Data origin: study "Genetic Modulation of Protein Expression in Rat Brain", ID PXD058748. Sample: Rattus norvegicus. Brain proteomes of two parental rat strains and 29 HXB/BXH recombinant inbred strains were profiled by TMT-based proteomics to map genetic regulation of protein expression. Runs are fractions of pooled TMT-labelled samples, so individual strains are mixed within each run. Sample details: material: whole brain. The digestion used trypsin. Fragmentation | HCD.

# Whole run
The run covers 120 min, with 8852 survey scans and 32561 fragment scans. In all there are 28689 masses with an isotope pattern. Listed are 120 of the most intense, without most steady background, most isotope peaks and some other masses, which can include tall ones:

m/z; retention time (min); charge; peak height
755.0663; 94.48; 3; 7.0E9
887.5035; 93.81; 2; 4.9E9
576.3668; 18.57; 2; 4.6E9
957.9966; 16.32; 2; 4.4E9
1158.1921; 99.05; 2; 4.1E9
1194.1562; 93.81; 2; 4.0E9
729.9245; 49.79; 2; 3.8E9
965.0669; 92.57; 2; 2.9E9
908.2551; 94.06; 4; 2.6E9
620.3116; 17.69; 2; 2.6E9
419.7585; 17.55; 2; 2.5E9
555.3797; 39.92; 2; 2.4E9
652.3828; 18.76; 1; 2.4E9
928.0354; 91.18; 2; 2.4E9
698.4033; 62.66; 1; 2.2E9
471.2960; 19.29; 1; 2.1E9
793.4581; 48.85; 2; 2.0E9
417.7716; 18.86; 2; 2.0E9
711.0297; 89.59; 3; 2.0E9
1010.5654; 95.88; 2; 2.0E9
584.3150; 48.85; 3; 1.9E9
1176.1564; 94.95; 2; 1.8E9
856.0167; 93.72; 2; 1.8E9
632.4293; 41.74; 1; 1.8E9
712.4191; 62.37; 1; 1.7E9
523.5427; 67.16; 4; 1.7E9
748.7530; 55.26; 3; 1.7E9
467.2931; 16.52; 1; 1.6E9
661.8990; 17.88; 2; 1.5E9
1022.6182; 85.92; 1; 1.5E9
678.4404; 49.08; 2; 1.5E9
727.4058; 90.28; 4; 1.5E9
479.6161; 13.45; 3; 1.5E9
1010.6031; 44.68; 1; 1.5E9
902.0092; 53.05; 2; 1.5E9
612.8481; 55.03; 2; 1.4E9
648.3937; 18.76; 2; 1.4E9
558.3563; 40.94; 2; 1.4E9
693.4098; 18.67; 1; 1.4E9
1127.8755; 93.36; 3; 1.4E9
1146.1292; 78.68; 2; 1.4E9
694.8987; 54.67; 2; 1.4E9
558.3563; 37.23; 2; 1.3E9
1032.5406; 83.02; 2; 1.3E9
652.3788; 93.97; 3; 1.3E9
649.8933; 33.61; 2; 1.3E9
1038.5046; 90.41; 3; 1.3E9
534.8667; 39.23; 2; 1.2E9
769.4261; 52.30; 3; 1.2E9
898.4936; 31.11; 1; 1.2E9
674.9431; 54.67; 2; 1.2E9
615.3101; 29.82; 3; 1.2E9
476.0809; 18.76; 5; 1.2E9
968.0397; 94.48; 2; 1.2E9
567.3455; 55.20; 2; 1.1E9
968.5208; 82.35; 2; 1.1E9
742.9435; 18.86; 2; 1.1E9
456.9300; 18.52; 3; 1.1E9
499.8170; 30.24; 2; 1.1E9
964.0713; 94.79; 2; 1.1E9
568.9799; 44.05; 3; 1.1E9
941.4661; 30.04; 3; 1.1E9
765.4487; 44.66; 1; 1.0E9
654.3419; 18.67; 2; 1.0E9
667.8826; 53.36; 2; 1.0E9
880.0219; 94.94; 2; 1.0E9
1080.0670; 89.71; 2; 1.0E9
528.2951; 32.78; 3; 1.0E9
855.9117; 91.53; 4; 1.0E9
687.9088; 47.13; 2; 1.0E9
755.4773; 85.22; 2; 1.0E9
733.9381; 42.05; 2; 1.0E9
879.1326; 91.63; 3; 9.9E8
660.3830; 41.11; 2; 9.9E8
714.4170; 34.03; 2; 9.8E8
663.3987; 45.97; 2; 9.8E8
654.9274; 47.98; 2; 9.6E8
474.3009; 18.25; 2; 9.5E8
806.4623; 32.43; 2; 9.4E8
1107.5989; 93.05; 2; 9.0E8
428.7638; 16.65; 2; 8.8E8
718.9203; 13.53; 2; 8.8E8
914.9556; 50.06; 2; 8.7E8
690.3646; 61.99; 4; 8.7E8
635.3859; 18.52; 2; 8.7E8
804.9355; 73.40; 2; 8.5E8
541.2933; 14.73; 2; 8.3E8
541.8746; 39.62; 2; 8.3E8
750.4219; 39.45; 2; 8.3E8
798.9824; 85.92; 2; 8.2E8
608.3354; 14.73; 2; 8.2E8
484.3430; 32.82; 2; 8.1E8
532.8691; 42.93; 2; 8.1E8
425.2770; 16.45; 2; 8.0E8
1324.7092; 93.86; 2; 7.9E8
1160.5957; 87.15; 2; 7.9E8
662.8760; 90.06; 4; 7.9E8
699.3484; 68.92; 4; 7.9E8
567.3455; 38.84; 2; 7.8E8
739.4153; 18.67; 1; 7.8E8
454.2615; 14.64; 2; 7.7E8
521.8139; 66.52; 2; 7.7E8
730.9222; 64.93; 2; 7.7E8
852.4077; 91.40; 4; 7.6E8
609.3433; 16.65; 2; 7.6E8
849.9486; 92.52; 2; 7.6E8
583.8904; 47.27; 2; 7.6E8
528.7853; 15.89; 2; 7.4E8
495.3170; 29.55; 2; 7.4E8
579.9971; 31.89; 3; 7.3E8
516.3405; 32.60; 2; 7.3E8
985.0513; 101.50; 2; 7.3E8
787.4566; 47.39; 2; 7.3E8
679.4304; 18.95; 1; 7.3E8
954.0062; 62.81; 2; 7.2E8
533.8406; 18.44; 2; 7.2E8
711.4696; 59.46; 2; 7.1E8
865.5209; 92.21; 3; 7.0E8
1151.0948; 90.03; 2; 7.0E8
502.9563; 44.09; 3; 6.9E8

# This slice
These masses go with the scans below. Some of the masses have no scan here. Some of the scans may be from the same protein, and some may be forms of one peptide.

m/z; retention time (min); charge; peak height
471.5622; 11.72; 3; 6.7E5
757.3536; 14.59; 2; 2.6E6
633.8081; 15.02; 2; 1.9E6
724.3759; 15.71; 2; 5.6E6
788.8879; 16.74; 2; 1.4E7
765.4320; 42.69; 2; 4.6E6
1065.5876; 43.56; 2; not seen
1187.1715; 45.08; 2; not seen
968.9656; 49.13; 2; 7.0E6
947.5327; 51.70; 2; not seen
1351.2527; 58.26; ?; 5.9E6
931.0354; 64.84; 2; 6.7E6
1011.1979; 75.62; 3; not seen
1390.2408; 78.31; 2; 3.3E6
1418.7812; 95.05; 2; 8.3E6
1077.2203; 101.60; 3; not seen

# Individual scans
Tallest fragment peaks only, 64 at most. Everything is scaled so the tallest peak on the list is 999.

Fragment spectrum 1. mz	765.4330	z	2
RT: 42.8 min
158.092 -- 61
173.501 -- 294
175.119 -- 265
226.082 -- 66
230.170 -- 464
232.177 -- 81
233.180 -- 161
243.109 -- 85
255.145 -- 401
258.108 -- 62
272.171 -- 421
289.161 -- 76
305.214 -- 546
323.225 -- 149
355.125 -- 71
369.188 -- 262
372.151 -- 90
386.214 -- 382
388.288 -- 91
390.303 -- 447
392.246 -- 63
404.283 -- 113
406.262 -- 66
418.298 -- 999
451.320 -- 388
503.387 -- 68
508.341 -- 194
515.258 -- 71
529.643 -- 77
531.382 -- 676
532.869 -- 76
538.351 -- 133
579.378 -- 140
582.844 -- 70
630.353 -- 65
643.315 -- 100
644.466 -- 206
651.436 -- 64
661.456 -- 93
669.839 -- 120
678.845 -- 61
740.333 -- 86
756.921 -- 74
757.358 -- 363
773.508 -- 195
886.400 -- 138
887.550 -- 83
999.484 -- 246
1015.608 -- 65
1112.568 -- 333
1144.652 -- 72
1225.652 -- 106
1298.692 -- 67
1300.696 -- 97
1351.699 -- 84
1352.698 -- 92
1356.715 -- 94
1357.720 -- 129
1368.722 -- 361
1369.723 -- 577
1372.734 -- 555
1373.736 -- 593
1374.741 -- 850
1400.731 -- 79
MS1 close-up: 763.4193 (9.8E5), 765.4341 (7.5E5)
What each peak is: y1-NH3 at 158.092, y1 at 175.119, int(NQ) at 243.109, y2-NH3 at 255.145, int(QE) at 258.108, y2 at 272.171, cleaved tag at 305.214, y3-NH3 at 369.188, int(ENQ) at 372.151, y3 at 386.214, a1 at 390.303, b1 at 418.298, a2 at 503.387, y4 at 515.258, b2 at 531.382, y5 at 643.315, b3 at 644.466, y6-NH3 at 740.333, parent-NH3^2+ at 756.921, y6 at 757.358, b4 at 773.508, y7 at 886.400, b5 at 887.550, y8 at 999.484, b6 at 1015.608, y9 at 1112.568, b7 at 1144.652
Peptide call: (tmtpro)-LIIENQENPR
Assignment confidence: near certain
From: LYR motif containing 4 (Lyrm4, D3ZYM7)

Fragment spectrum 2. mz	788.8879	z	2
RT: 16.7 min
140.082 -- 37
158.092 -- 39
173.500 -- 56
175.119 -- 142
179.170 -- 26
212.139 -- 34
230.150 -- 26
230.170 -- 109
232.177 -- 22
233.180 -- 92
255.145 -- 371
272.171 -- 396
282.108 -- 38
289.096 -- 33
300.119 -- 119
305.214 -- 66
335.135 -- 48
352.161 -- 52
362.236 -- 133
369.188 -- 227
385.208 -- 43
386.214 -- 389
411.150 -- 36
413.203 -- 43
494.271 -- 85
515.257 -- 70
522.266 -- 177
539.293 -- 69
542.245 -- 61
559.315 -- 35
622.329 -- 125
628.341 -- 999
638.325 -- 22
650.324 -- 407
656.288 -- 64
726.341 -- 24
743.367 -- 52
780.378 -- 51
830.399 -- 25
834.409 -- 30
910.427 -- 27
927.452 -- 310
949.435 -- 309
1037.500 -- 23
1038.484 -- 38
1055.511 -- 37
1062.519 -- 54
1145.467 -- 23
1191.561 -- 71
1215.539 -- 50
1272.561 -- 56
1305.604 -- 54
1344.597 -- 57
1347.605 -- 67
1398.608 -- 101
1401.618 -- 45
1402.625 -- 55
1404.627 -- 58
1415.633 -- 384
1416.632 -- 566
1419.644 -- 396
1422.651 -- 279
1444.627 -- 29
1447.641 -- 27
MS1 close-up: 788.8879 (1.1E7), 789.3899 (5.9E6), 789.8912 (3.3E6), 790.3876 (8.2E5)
What each peak is: y1-NH3 at 158.092, y1 at 175.119, y2-NH3 at 255.145, y2 at 272.171, int(PSD-H2O) at 282.108, int(C(cam)Q) at 289.096, int(PSD) at 300.119, cleaved tag at 305.214, b1 at 362.236, y3-NH3 at 369.188, y3 at 386.214, int(PSDI) at 413.203, a2 at 494.271, y4 at 515.257, b2 at 522.266, int(PSDIE) at 542.245, a3 at 622.329, y5 at 628.341, b3 at 650.324, int(PSDIEN) at 656.288, y6-NH3 at 726.341, y6 at 743.367, parent-NH3^2+ at 780.378, y7 at 830.399, b5 at 834.409, y8-NH3 at 910.427, y8 at 927.452, b6 at 949.435, y9-H2O at 1037.500, y9-NH3 at 1038.484, y9 at 1055.511, b7 at 1062.519, b8 at 1191.561, y10 at 1215.539, b9 at 1305.604
Peptide call: (tmtpro)-GC(cam)QPSDIENPR
Assignment confidence: near certain
From: Integrin beta (Itgb1, A0ABK0LKB1)

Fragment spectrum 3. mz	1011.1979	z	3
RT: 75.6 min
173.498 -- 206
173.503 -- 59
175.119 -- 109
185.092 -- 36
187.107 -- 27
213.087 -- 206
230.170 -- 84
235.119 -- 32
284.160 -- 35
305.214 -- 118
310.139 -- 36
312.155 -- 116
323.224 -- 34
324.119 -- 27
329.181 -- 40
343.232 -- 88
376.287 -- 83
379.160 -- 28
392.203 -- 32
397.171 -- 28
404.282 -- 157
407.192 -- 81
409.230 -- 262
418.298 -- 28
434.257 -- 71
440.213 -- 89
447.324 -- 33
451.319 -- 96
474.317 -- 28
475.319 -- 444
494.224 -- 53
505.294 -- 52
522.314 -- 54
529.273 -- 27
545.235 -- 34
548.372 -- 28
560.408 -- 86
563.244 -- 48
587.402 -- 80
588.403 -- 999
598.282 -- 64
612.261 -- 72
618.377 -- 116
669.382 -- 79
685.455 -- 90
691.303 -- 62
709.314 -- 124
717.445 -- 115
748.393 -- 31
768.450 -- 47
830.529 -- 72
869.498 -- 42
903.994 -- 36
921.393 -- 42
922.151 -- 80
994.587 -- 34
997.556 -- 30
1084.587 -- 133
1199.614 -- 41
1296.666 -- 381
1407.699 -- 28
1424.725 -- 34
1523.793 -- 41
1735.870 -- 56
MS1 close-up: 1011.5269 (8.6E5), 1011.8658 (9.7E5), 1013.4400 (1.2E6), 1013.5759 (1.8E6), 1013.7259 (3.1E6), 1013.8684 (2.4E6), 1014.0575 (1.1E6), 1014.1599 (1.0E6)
What each peak is: y1 at 175.119, int(PD-CO) at 185.092, int(PD) at 213.087, int(PH) at 235.119, cleaved tag at 305.214, int(PPD) at 310.139, int(PDV) at 312.155, int(QTV) at 329.181, a1 at 376.287, y3-NH3 at 392.203, int(PPDS) at 397.171, b1 at 404.282, int(PPPD) at 407.192, y3 at 409.230, int(QPDV) at 440.213, a2 at 447.324, b2 at 475.319, int(PPPDS) at 494.224, y4 at 522.314, a3 at 560.408, b3 at 588.403, int(PPDSSQ) at 612.261, y5 at 669.382, b4 at 685.455, y6 at 768.450, y7 at 869.498, b7 at 994.587, y8 at 997.556, y9 at 1084.587, y10 at 1199.614, y11 at 1296.666, y12-NH3 at 1407.699, y12 at 1424.725, y13 at 1523.793, y15 at 1735.870
Peptide call: (tmtpro)-VALPPPDSSQPDVQPDSQTVFLPHR
Assignment confidence: near certain
From: Uncharacterized protein RGD1311757_predicted (RGD1311757_predicted, A6IJ38)

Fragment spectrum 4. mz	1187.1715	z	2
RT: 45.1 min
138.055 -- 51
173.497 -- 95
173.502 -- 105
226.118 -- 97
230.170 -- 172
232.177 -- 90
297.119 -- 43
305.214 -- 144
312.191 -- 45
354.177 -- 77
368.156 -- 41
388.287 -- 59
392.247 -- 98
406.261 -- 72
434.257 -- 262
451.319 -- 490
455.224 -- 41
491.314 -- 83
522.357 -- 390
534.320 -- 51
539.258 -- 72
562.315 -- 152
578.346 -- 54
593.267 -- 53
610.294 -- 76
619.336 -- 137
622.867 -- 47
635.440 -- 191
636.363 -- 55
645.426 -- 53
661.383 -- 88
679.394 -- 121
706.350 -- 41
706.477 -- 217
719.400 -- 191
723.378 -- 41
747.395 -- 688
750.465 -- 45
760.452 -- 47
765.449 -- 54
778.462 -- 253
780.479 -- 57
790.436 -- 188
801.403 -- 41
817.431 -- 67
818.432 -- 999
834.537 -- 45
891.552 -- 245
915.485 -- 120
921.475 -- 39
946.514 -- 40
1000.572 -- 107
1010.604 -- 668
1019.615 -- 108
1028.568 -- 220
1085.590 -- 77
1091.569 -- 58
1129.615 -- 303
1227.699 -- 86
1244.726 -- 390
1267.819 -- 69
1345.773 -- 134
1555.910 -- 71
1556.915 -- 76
What each peak is: int(PQ) at 226.118, cleaved tag at 305.214, int(PIT) at 312.191, int(PQQ) at 354.177, a1 at 406.261, b1 at 434.257, y1 at 451.319, int(TPQQ) at 455.224, y2 at 522.357, a2 at 534.320, int(PQQGQ) at 539.258, b2 at 562.315, int(PQQGQA) at 610.294, b3 at 619.336, y9^2+ at 622.867, y3 at 635.440, y4 at 706.477, a4 at 719.400, b4 at 747.395, y12^2+ at 778.462, a5 at 790.436, b5-NH3 at 801.403, b5 at 818.432, y5 at 834.537, y6 at 891.552, b6 at 915.485, a7 at 1000.572, y7 at 1019.615, b7 at 1028.568, b8 at 1129.615, y9-NH3 at 1227.699, y9 at 1244.726, y10 at 1345.773, y12 at 1555.910, y12 isotope at 1556.915
Peptide call: (tmtpro)-EQGQAPITPQQGQALAK(tmtpro)
Assignment confidence: near certain
From: Rho-related GTP-binding protein RhoG (Rhog, Q32PX6)

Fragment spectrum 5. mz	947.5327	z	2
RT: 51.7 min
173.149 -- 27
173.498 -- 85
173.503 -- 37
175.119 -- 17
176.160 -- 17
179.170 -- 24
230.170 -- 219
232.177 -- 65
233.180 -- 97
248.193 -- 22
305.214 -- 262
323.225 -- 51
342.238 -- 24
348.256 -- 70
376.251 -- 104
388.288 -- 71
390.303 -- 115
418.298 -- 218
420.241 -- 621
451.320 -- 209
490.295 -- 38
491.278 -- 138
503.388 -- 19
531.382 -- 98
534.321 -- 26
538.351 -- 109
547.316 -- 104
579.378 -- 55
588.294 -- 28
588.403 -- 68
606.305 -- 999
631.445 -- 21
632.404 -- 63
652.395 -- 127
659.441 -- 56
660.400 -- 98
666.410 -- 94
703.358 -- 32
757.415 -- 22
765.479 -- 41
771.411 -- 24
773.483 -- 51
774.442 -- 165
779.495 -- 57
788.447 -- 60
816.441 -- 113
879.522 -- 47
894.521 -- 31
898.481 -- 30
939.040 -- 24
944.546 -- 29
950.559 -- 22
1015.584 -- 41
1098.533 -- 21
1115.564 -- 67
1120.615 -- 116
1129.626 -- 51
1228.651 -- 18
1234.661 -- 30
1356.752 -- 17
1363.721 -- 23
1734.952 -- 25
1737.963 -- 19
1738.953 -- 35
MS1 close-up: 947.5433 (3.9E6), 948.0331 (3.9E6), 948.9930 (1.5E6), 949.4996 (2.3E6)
What each peak is: cleaved tag at 305.214, a1 at 348.256, b1 at 376.251, y1 at 451.320, b2 at 490.295, b3 at 547.316, y2 at 579.378, a4 at 632.404, b4 at 660.400, y3 at 666.410, b5-NH3 at 757.415, b5 at 774.442, y4 at 779.495, y5 at 894.521, b8-NH3 at 1098.533, b8 at 1115.564, y7 at 1120.615, b9 at 1228.651, y8 at 1234.661
Peptide call: (tmtpro)-ANGINPEDLSQK(tmtpro)
Assignment confidence: near certain
From: Amyloid-beta A4 precursor protein-binding family A member 1 (Apba1, O35430) (or a close relative)

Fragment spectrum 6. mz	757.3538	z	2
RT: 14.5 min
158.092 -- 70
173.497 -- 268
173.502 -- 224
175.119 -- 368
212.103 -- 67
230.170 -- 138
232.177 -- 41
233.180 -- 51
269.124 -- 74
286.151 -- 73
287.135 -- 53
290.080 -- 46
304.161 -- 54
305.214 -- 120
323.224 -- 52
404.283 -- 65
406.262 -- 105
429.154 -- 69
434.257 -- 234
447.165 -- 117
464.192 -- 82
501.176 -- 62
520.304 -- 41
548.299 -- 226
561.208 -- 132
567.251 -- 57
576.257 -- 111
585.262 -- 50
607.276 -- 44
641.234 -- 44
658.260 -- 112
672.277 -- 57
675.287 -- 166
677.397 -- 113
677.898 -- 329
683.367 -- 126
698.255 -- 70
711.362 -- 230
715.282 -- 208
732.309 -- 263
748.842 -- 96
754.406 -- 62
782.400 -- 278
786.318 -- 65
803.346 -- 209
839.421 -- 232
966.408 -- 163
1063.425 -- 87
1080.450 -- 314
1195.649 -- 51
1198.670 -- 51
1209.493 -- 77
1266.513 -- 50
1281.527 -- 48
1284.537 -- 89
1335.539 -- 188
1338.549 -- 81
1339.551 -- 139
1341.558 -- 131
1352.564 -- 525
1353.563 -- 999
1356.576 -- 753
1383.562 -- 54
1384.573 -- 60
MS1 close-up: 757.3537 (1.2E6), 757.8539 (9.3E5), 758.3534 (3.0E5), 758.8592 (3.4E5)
What each peak is: y1-NH3 at 158.092, y1 at 175.119, int(PN) at 212.103, int(GPN) at 269.124, y2-H2O at 286.151, y2-NH3 at 287.135, int(C(cam)E) at 290.080, y2 at 304.161, cleaved tag at 305.214, a1 at 406.262, int(GPNC(cam)) at 429.154, b1 at 434.257, y3-NH3 at 447.165, y3 at 464.192, int(PNC(cam)E) at 501.176, a2 at 520.304, b2 at 548.299, y4-NH3 at 561.208, y5-NH3 at 658.260, y5 at 675.287, a3 at 683.367, b3 at 711.362, y6-NH3 at 715.282, y6 at 732.309, parent-NH3^2+ at 748.842, a4 at 754.406, b4 at 782.400, y7-NH3 at 786.318, y7 at 803.346, b5 at 839.421, y8 at 966.408, y9-NH3 at 1063.425, y9 at 1080.450
Peptide call: (tmtpro)-ENYAGPNC(cam)ER
Assignment confidence: near certain
From: Laminin subunit alpha-4 (Lama4, F1LTF8)

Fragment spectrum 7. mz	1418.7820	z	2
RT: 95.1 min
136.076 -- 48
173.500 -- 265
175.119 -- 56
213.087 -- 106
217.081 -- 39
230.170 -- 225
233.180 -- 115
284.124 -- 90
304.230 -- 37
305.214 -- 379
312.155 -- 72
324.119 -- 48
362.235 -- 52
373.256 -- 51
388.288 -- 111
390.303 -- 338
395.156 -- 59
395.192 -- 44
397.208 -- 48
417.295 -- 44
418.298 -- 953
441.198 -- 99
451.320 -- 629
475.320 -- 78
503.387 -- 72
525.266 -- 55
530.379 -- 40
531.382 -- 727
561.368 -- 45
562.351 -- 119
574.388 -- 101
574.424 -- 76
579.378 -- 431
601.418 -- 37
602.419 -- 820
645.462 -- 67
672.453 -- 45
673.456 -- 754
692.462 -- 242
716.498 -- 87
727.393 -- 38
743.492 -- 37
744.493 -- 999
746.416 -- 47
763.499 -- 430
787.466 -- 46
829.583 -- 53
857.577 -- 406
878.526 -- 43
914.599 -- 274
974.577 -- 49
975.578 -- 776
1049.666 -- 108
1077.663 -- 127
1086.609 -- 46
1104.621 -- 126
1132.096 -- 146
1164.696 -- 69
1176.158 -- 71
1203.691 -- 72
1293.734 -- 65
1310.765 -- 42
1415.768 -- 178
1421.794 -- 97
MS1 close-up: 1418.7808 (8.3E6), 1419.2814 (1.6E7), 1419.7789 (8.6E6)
What each peak is: imm(Y) at 136.076, int(PD) at 213.087, int(SE) at 217.081, int(PDA) at 284.124, cleaved tag at 305.214, int(PDV) at 312.155, a1 at 390.303, int(PDAL) at 397.208, b1 at 418.298, int(PDVE) at 441.198, y1 at 451.320, a2 at 503.387, int(PDALQ) at 525.266, b2 at 531.382, y2-H2O at 561.368, y2-NH3 at 562.351, a3 at 574.424, y2 at 579.378, b3 at 602.419, a4 at 645.462, b4 at 673.456, y3 at 692.462, a5 at 716.498, b5 at 744.493, y4 at 763.499, a6 at 829.583, b6 at 857.577, y5 at 878.526, b7 at 914.599, y6 at 975.578, a8 at 1049.666, b8 at 1077.663, y7-H2O at 1086.609, y7 at 1104.621, b9 at 1164.696, y8 at 1203.691, b10 at 1293.734, y10 at 1415.768, b11 at 1421.794
Peptide call: (tmtpro)-LLAAALGYSEQPDVEPDALQK(tmtpro)
Assignment confidence: near certain
From: DIS3-like exonuclease 2 (Dis3l2, A0A0G2K6W6)

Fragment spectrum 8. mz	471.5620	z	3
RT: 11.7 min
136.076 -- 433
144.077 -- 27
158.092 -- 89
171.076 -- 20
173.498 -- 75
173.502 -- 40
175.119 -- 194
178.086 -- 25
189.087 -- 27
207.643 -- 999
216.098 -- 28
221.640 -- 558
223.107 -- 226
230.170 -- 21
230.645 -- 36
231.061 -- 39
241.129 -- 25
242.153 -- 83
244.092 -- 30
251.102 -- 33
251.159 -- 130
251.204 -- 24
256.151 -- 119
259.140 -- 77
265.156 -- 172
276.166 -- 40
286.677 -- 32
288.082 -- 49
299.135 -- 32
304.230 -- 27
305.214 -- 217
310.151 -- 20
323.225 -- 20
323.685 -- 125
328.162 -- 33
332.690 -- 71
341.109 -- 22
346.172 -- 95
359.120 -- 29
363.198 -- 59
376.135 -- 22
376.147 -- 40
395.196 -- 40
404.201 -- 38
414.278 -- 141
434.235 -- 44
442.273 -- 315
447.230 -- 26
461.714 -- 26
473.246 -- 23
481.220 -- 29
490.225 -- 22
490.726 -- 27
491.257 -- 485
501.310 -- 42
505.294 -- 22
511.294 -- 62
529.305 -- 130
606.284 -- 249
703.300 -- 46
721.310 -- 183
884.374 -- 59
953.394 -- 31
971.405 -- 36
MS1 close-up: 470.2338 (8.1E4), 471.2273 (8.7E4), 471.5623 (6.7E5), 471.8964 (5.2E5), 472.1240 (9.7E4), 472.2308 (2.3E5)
What each peak is: imm(Y) at 136.076, y1-NH3 at 158.092, int(ST-H2O) at 171.076, y1 at 175.119, int(ST) at 189.087, int(GAS) at 216.098, b1^2+ at 221.640, int(SY-CO) at 223.107, int(DD) at 231.061, int(DGA) at 244.092, int(SY) at 251.102, b2-H2O^2+ at 256.151, y2-NH3 at 259.140, b2^2+ at 265.156, y2 at 276.166, int(DDG) at 288.082, cleaved tag at 305.214, y3-NH3 at 346.172, int(DDGA) at 359.120, y3 at 363.198, b4-H2O^2+ at 395.196, b4^2+ at 404.201, a1 at 414.278, y4 at 434.235, b1 at 442.273, b5^2+ at 461.714, y5-H2O at 473.246, b6-H2O^2+ at 481.220, b6^2+ at 490.225, b6^2+ isotope at 490.726, y5 at 491.257, a2 at 501.310, b2-H2O at 511.294, b2 at 529.305, y6 at 606.284, y7-H2O at 703.300, y7 at 721.310, y8 at 884.374, y9-H2O at 953.394, y9 at 971.405
Peptide call: (tmtpro)-HSYDDGASTR
Assignment confidence: near certain
From: Zinc finger CCCH domain-containing protein 14 (Zc3h14, Q7TMD5)

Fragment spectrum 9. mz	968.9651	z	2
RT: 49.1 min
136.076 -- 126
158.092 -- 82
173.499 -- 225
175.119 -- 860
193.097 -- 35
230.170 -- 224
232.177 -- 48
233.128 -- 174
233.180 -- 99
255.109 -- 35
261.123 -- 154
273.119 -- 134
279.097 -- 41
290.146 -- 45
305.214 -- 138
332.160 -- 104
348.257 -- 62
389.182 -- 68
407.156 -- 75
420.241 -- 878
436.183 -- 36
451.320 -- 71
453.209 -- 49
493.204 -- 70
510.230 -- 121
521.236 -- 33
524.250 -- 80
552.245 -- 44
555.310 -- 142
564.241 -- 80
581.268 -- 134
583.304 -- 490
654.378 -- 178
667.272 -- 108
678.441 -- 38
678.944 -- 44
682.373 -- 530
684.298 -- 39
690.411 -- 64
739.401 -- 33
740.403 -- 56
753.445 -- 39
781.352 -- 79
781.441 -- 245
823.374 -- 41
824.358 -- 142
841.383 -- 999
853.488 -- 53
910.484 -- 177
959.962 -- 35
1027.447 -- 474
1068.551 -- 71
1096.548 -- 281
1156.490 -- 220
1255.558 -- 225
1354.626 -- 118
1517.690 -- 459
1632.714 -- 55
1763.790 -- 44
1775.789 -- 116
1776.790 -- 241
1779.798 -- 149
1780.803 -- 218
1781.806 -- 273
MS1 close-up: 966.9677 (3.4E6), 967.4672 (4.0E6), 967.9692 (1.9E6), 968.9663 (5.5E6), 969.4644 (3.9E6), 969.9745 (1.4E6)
What each peak is: imm(Y) at 136.076, y1-NH3 at 158.092, y1 at 175.119, int(PY-CO) at 233.128, int(PY) at 261.123, y2-NH3 at 273.119, int(YD) at 279.097, y2 at 290.146, cleaved tag at 305.214, int(PYA) at 332.160, int(PYAG) at 389.182, int(AGYD) at 407.156, b1 at 420.241, y3-NH3 at 436.183, y3 at 453.209, y4-NH3 at 493.204, y4 at 510.230, int(PYAGY) at 552.245, a2 at 555.310, y5-NH3 at 564.241, y5 at 581.268, b2 at 583.304, a3 at 654.378, int(PYAGYD) at 667.272, b3 at 682.373, a4 at 753.445, b4 at 781.441, y7-H2O at 823.374, y7-NH3 at 824.358, y7 at 841.383, b5 at 910.484, parent-H2O^2+ at 959.962, y9 at 1027.447, a7 at 1068.551, b7 at 1096.548, y10 at 1156.490, y11 at 1255.558, y12 at 1354.626, y13 at 1517.690
Peptide call: (tmtpro)-DYVVEGEPYAGYDR
Assignment confidence: near certain
From: FAM20 C-terminal domain-containing protein (Fam20b, A6ID16)

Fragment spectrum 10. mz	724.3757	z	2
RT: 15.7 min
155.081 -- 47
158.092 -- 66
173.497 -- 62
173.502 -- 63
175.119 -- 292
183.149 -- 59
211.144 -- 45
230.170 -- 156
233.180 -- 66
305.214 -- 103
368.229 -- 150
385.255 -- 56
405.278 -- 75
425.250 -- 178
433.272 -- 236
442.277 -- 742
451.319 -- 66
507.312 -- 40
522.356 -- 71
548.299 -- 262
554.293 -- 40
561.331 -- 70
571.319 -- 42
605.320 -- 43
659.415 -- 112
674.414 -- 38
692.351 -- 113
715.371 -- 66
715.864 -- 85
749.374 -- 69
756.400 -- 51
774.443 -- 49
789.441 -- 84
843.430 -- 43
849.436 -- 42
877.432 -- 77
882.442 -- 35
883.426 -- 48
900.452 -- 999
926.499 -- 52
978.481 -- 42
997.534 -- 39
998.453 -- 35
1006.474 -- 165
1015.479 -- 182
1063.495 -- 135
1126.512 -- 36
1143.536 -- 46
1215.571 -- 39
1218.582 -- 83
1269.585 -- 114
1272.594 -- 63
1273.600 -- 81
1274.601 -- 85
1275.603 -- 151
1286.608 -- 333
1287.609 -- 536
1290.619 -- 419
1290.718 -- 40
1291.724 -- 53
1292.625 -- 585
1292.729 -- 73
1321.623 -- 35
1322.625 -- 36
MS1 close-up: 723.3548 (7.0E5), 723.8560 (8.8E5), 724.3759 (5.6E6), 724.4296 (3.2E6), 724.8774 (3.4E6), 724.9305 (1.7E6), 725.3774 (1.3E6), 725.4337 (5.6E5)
What each peak is: int(GP) at 155.081, y1-NH3 at 158.092, y1 at 175.119, int(PL-CO) at 183.149, int(PL) at 211.144, cleaved tag at 305.214, y3-NH3 at 368.229, y3 at 385.255, a1 at 405.278, y4-NH3 at 425.250, b1 at 433.272, y4 at 442.277, b2 at 548.299, y5-NH3 at 554.293, y5 at 571.319, b3 at 605.320, b4 at 692.351, parent-H2O^2+ at 715.371, parent-NH3^2+ at 715.864, b5 at 749.374, y7 at 756.400, y8 at 843.430, a6 at 849.436, b6 at 877.432, y9-H2O at 882.442, y9-NH3 at 883.426, y9 at 900.452, a7 at 978.481, y10-NH3 at 998.453, b7 at 1006.474, y10 at 1015.479, b8 at 1063.495
Peptide call: (tmtpro)-QDGSGQEGPLR
Assignment confidence: near certain
From: Serine/threonine-protein kinase LMTK2 (Lmtk2, D3ZBH5)

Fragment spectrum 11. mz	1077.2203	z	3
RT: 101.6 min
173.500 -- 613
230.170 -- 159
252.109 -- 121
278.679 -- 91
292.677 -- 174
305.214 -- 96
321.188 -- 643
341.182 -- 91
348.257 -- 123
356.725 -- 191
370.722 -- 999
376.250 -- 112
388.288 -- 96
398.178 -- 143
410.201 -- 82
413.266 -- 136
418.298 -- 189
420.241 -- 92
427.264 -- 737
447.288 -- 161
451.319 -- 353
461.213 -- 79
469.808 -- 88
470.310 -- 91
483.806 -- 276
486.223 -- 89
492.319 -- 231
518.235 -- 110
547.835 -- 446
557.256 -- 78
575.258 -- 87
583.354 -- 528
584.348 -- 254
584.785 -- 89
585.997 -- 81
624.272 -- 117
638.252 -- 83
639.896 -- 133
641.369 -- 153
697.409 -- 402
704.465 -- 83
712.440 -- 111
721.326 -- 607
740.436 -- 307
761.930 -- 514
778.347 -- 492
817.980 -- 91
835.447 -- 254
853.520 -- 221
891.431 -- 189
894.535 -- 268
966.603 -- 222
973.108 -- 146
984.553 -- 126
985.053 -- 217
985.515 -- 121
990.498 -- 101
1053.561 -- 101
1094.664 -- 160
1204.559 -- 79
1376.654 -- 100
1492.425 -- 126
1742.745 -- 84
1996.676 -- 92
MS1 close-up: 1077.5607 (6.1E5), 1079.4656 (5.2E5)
What each peak is: int(HN) at 252.109, b3^2+ at 292.677, cleaved tag at 305.214, b4^2+ at 321.188, a1 at 348.257, b5^2+ at 370.722, b1 at 376.250, y3 at 398.178, b6^2+ at 427.264, b2 at 447.288, int(PPEH) at 461.213, b7^2+ at 483.806, b8^2+ at 547.835, int(PPEHN) at 575.258, b9^2+ at 583.354, b3 at 584.348, y5 at 624.272, b10^2+ at 639.896, b4 at 641.369, b11^2+ at 697.409, a5 at 712.440, y6 at 721.326, b5 at 740.436, b12^2+ at 761.930, y7 at 778.347, b13^2+ at 835.447, b6 at 853.520, y8 at 891.431, b7 at 966.603, y9 at 990.498, b8 at 1094.664, y13 at 1376.654
Peptide call: (tmtpro)-AAHGVLLQALDEM(ox)LADAEAVLGPPEHNQ
Assignment confidence: near certain
From: Immunity-related GTPase Q (Irgq, A0ABK0M2S5)

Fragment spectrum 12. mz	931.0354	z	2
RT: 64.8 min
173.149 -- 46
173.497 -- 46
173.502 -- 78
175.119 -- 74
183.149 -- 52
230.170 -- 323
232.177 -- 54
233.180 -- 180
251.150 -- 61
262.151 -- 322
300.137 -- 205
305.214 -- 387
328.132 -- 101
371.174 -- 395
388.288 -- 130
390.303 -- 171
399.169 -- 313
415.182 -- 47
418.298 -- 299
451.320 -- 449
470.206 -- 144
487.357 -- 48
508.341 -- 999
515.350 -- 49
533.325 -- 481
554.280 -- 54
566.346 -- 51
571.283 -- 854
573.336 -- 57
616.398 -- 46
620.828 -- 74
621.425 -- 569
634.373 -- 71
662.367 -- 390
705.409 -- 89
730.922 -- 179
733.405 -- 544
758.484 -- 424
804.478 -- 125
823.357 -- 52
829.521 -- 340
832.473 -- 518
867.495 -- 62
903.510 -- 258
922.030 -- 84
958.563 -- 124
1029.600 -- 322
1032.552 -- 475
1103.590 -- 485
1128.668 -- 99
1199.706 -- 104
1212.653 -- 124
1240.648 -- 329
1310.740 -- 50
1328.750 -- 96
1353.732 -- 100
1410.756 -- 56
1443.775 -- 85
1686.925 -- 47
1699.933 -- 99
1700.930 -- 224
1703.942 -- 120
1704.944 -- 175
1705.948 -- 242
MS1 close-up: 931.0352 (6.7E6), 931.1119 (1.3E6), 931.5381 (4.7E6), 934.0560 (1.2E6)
What each peak is: int(HL) at 251.150, cleaved tag at 305.214, a1 at 390.303, int(DEAV) at 415.182, b1 at 418.298, y1 at 451.320, y2 at 508.341, b2 at 533.325, b9^2+ at 620.828, y3 at 621.425, a3 at 634.373, b3 at 662.367, a4 at 705.409, b4 at 733.405, y4 at 758.484, a5 at 804.478, y5 at 829.521, b5 at 832.473, b6 at 903.510, parent-H2O^2+ at 922.030, y6 at 958.563, y7 at 1029.600, b7 at 1032.552, b8 at 1103.590, y8 at 1128.668, y9 at 1199.706, a9 at 1212.653, b9 at 1240.648, y10-H2O at 1310.740, y10 at 1328.750, b10 at 1353.732, b11 at 1410.756, y11 at 1443.775
Peptide call: (tmtpro)-LDEAVAEAHLGK(tmtpro)
Assignment confidence: near certain
From: Adenosylhomocysteinase (Ahcy, P10760)

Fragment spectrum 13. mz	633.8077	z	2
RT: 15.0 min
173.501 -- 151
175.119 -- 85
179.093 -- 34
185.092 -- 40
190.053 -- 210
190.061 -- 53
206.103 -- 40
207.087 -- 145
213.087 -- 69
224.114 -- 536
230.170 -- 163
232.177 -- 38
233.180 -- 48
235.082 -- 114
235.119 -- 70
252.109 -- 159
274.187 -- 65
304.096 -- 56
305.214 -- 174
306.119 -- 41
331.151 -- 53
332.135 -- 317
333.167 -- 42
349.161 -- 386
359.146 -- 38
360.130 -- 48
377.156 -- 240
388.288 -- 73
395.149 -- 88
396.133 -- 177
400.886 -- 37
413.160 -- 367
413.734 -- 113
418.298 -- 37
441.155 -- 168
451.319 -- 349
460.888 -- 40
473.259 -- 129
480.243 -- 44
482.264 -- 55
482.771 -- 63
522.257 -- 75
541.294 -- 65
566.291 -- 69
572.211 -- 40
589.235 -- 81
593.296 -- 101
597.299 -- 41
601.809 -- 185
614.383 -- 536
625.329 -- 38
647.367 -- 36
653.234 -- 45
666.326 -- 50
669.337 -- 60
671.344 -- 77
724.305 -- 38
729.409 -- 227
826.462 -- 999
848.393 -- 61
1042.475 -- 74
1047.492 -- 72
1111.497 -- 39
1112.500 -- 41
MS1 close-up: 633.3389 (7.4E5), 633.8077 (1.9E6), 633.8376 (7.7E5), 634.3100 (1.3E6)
What each peak is: b1 at 190.053, b2 at 304.096, cleaved tag at 305.214, int(NHP) at 349.161, b3-CH4SO at 377.156, a3 at 413.160, y4^2+ at 413.734, b3 at 441.155, y1 at 451.319, y5-H2O^2+ at 473.259, y5^2+ at 482.264, b5-CH4SO at 589.235, parent-CH4SO^2+ at 601.809, y2 at 614.383, b5 at 653.234, y3 at 729.409, y4 at 826.462
Peptide call: (ac)-M(ox)NHPDYK(tmtpro)
Assignment confidence: near certain
From: DIS3-like exonuclease 2 (Dis3l2, A0A0G2K6W6)

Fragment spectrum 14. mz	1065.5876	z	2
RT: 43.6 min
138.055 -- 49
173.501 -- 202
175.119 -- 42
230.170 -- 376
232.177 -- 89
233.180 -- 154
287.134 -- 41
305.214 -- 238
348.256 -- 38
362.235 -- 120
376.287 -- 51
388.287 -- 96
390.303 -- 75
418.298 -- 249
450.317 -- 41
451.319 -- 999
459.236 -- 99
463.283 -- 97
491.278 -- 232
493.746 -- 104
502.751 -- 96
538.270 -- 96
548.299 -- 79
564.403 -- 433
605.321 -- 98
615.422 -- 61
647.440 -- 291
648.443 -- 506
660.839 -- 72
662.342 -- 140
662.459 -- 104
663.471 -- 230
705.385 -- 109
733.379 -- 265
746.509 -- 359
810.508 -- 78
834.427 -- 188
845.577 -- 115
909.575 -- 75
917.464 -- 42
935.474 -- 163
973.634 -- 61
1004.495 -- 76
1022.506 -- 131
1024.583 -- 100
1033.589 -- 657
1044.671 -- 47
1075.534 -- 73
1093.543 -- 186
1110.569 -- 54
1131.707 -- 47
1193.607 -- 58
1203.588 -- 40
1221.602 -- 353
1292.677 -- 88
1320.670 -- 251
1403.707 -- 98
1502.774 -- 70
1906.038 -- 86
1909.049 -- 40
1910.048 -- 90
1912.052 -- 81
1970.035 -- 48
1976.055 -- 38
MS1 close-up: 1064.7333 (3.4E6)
What each peak is: int(SAQ) at 287.134, cleaved tag at 305.214, b1 at 362.235, y1 at 451.319, a2 at 463.283, b2 at 491.278, b3 at 548.299, y2 at 564.403, b4 at 605.321, b5 at 662.342, y3 at 663.471, a6 at 705.385, b6 at 733.379, y4-CH4SO at 746.509, y4 at 810.508, b7 at 834.427, y5-CH4SO at 845.577, y5 at 909.575, b8-H2O at 917.464, b8 at 935.474, y6-CH4SO at 973.634, b9-H2O at 1004.495, b9 at 1022.506, parent-CH4SO^2+ at 1033.589, y7-CH4SO at 1044.671, b10-H2O at 1075.534, b10 at 1093.543, y8-CH4SO at 1131.707, a11 at 1193.607, b11-H2O at 1203.588, b11 at 1221.602, a12 at 1292.677, b12 at 1320.670, b13-CH4SO at 1403.707, b14-CH4SO at 1502.774
Peptide call: (tmtpro)-GEGGGATTSAQVM(ox)VIK(tmtpro)
Assignment confidence: near certain
From: Methyl-CpG-binding protein 2 (Mecp2, Q00566)

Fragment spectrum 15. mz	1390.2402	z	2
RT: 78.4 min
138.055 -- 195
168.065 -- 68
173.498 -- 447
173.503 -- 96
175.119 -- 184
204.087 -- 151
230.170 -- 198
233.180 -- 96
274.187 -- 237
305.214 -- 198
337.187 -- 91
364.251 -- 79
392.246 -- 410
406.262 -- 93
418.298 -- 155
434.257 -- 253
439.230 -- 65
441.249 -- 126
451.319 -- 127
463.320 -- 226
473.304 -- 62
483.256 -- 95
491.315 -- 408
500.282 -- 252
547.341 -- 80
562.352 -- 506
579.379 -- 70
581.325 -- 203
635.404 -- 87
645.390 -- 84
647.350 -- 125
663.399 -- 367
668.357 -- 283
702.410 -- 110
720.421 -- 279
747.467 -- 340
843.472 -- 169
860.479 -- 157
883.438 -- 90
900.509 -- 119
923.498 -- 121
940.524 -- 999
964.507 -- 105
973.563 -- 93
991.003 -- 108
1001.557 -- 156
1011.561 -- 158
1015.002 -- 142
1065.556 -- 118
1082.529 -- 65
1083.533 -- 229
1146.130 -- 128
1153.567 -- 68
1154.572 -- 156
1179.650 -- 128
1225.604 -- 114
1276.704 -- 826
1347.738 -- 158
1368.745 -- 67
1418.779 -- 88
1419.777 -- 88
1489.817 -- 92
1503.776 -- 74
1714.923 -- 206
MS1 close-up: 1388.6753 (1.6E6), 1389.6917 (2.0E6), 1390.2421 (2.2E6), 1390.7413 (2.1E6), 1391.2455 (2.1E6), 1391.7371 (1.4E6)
What each peak is: y1 at 175.119, y2 at 274.187, cleaved tag at 305.214, int(AAPP) at 337.187, a1 at 364.251, b1 at 392.246, int(PQAAA) at 439.230, int(PPVF) at 441.249, a2 at 463.320, b2-H2O at 473.304, y4-NH3 at 483.256, b2 at 491.315, y4 at 500.282, b3 at 562.352, a4 at 635.404, b4-H2O at 645.390, y5 at 647.350, b4 at 663.399, b5-H2O at 702.410, b5 at 720.421, y7 at 843.472, b7-CH4SO at 900.509, y8-NH3 at 923.498, y8 at 940.524, b7 at 964.507, b8-CH4SO at 1001.557, y9 at 1011.561, b8 at 1065.556, y11 at 1179.650, y12 at 1276.704, y13 at 1347.738, b12-CH4SO at 1368.745, y14 at 1418.779, y14 isotope at 1419.777, y15 at 1489.817, b13 at 1503.776, y17 at 1714.923
Peptide call: (tmtpro)-SVATGPM(ox)TPQAAAPPAAPPVFPEVR
Assignment confidence: near certain
From: G protein-regulated inducer of neurite outgrowth 1 (Gprin1, A0A8I6AJM0)

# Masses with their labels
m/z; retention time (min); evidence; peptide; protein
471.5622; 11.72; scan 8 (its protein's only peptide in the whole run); (tmtpro)-HSYDDGASTR; Zc3h14 (rests on one peptide)
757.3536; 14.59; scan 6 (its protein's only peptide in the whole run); (tmtpro)-ENYAGPNC(cam)ER; Lama4 (rests on one peptide)
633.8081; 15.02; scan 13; (ac)-M(ox)NHPDYK(tmtpro); Dis3l2
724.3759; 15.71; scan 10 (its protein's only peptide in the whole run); (tmtpro)-QDGSGQEGPLR; Lmtk2 (rests on one peptide)
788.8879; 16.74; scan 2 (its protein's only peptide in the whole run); (tmtpro)-GC(cam)QPSDIENPR; Itgb1 (rests on one peptide)
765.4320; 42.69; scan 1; (tmtpro)-LIIENQENPR; Lyrm4
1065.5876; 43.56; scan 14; (tmtpro)-GEGGGATTSAQVM(ox)VIK(tmtpro); Mecp2
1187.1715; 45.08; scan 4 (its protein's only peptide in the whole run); (tmtpro)-EQGQAPITPQQGQALAK(tmtpro); Rhog (rests on one peptide)
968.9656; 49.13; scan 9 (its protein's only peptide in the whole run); (tmtpro)-DYVVEGEPYAGYDR; Fam20b (rests on one peptide)
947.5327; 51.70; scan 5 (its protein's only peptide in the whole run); (tmtpro)-ANGINPEDLSQK(tmtpro); Apba1 (or a close relative) (rests on one peptide)
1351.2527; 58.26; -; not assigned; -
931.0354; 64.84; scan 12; (tmtpro)-LDEAVAEAHLGK(tmtpro); Ahcy
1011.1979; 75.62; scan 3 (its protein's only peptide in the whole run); (tmtpro)-VALPPPDSSQPDVQPDSQTVFLPHR; Uncharacterized protein RGD1311757_predicted (A6IJ38) (rests on one peptide)
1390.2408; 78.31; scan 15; (tmtpro)-SVATGPM(ox)TPQAAAPPAAPPVFPEVR; Gprin1
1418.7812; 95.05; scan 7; (tmtpro)-LLAAALGYSEQPDVEPDALQK(tmtpro); Dis3l2
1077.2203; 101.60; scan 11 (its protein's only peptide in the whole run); (tmtpro)-AAHGVLLQALDEM(ox)LADAEAVLGPPEHNQ; Irgq (rests on one peptide)

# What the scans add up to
- Scans 7 and 13: 2 peptides of DIS3-like exonuclease 2 (Dis3l2, A0A0G2K6W6). These scans cover residues 1-7 and 726-746 of its 890 residues.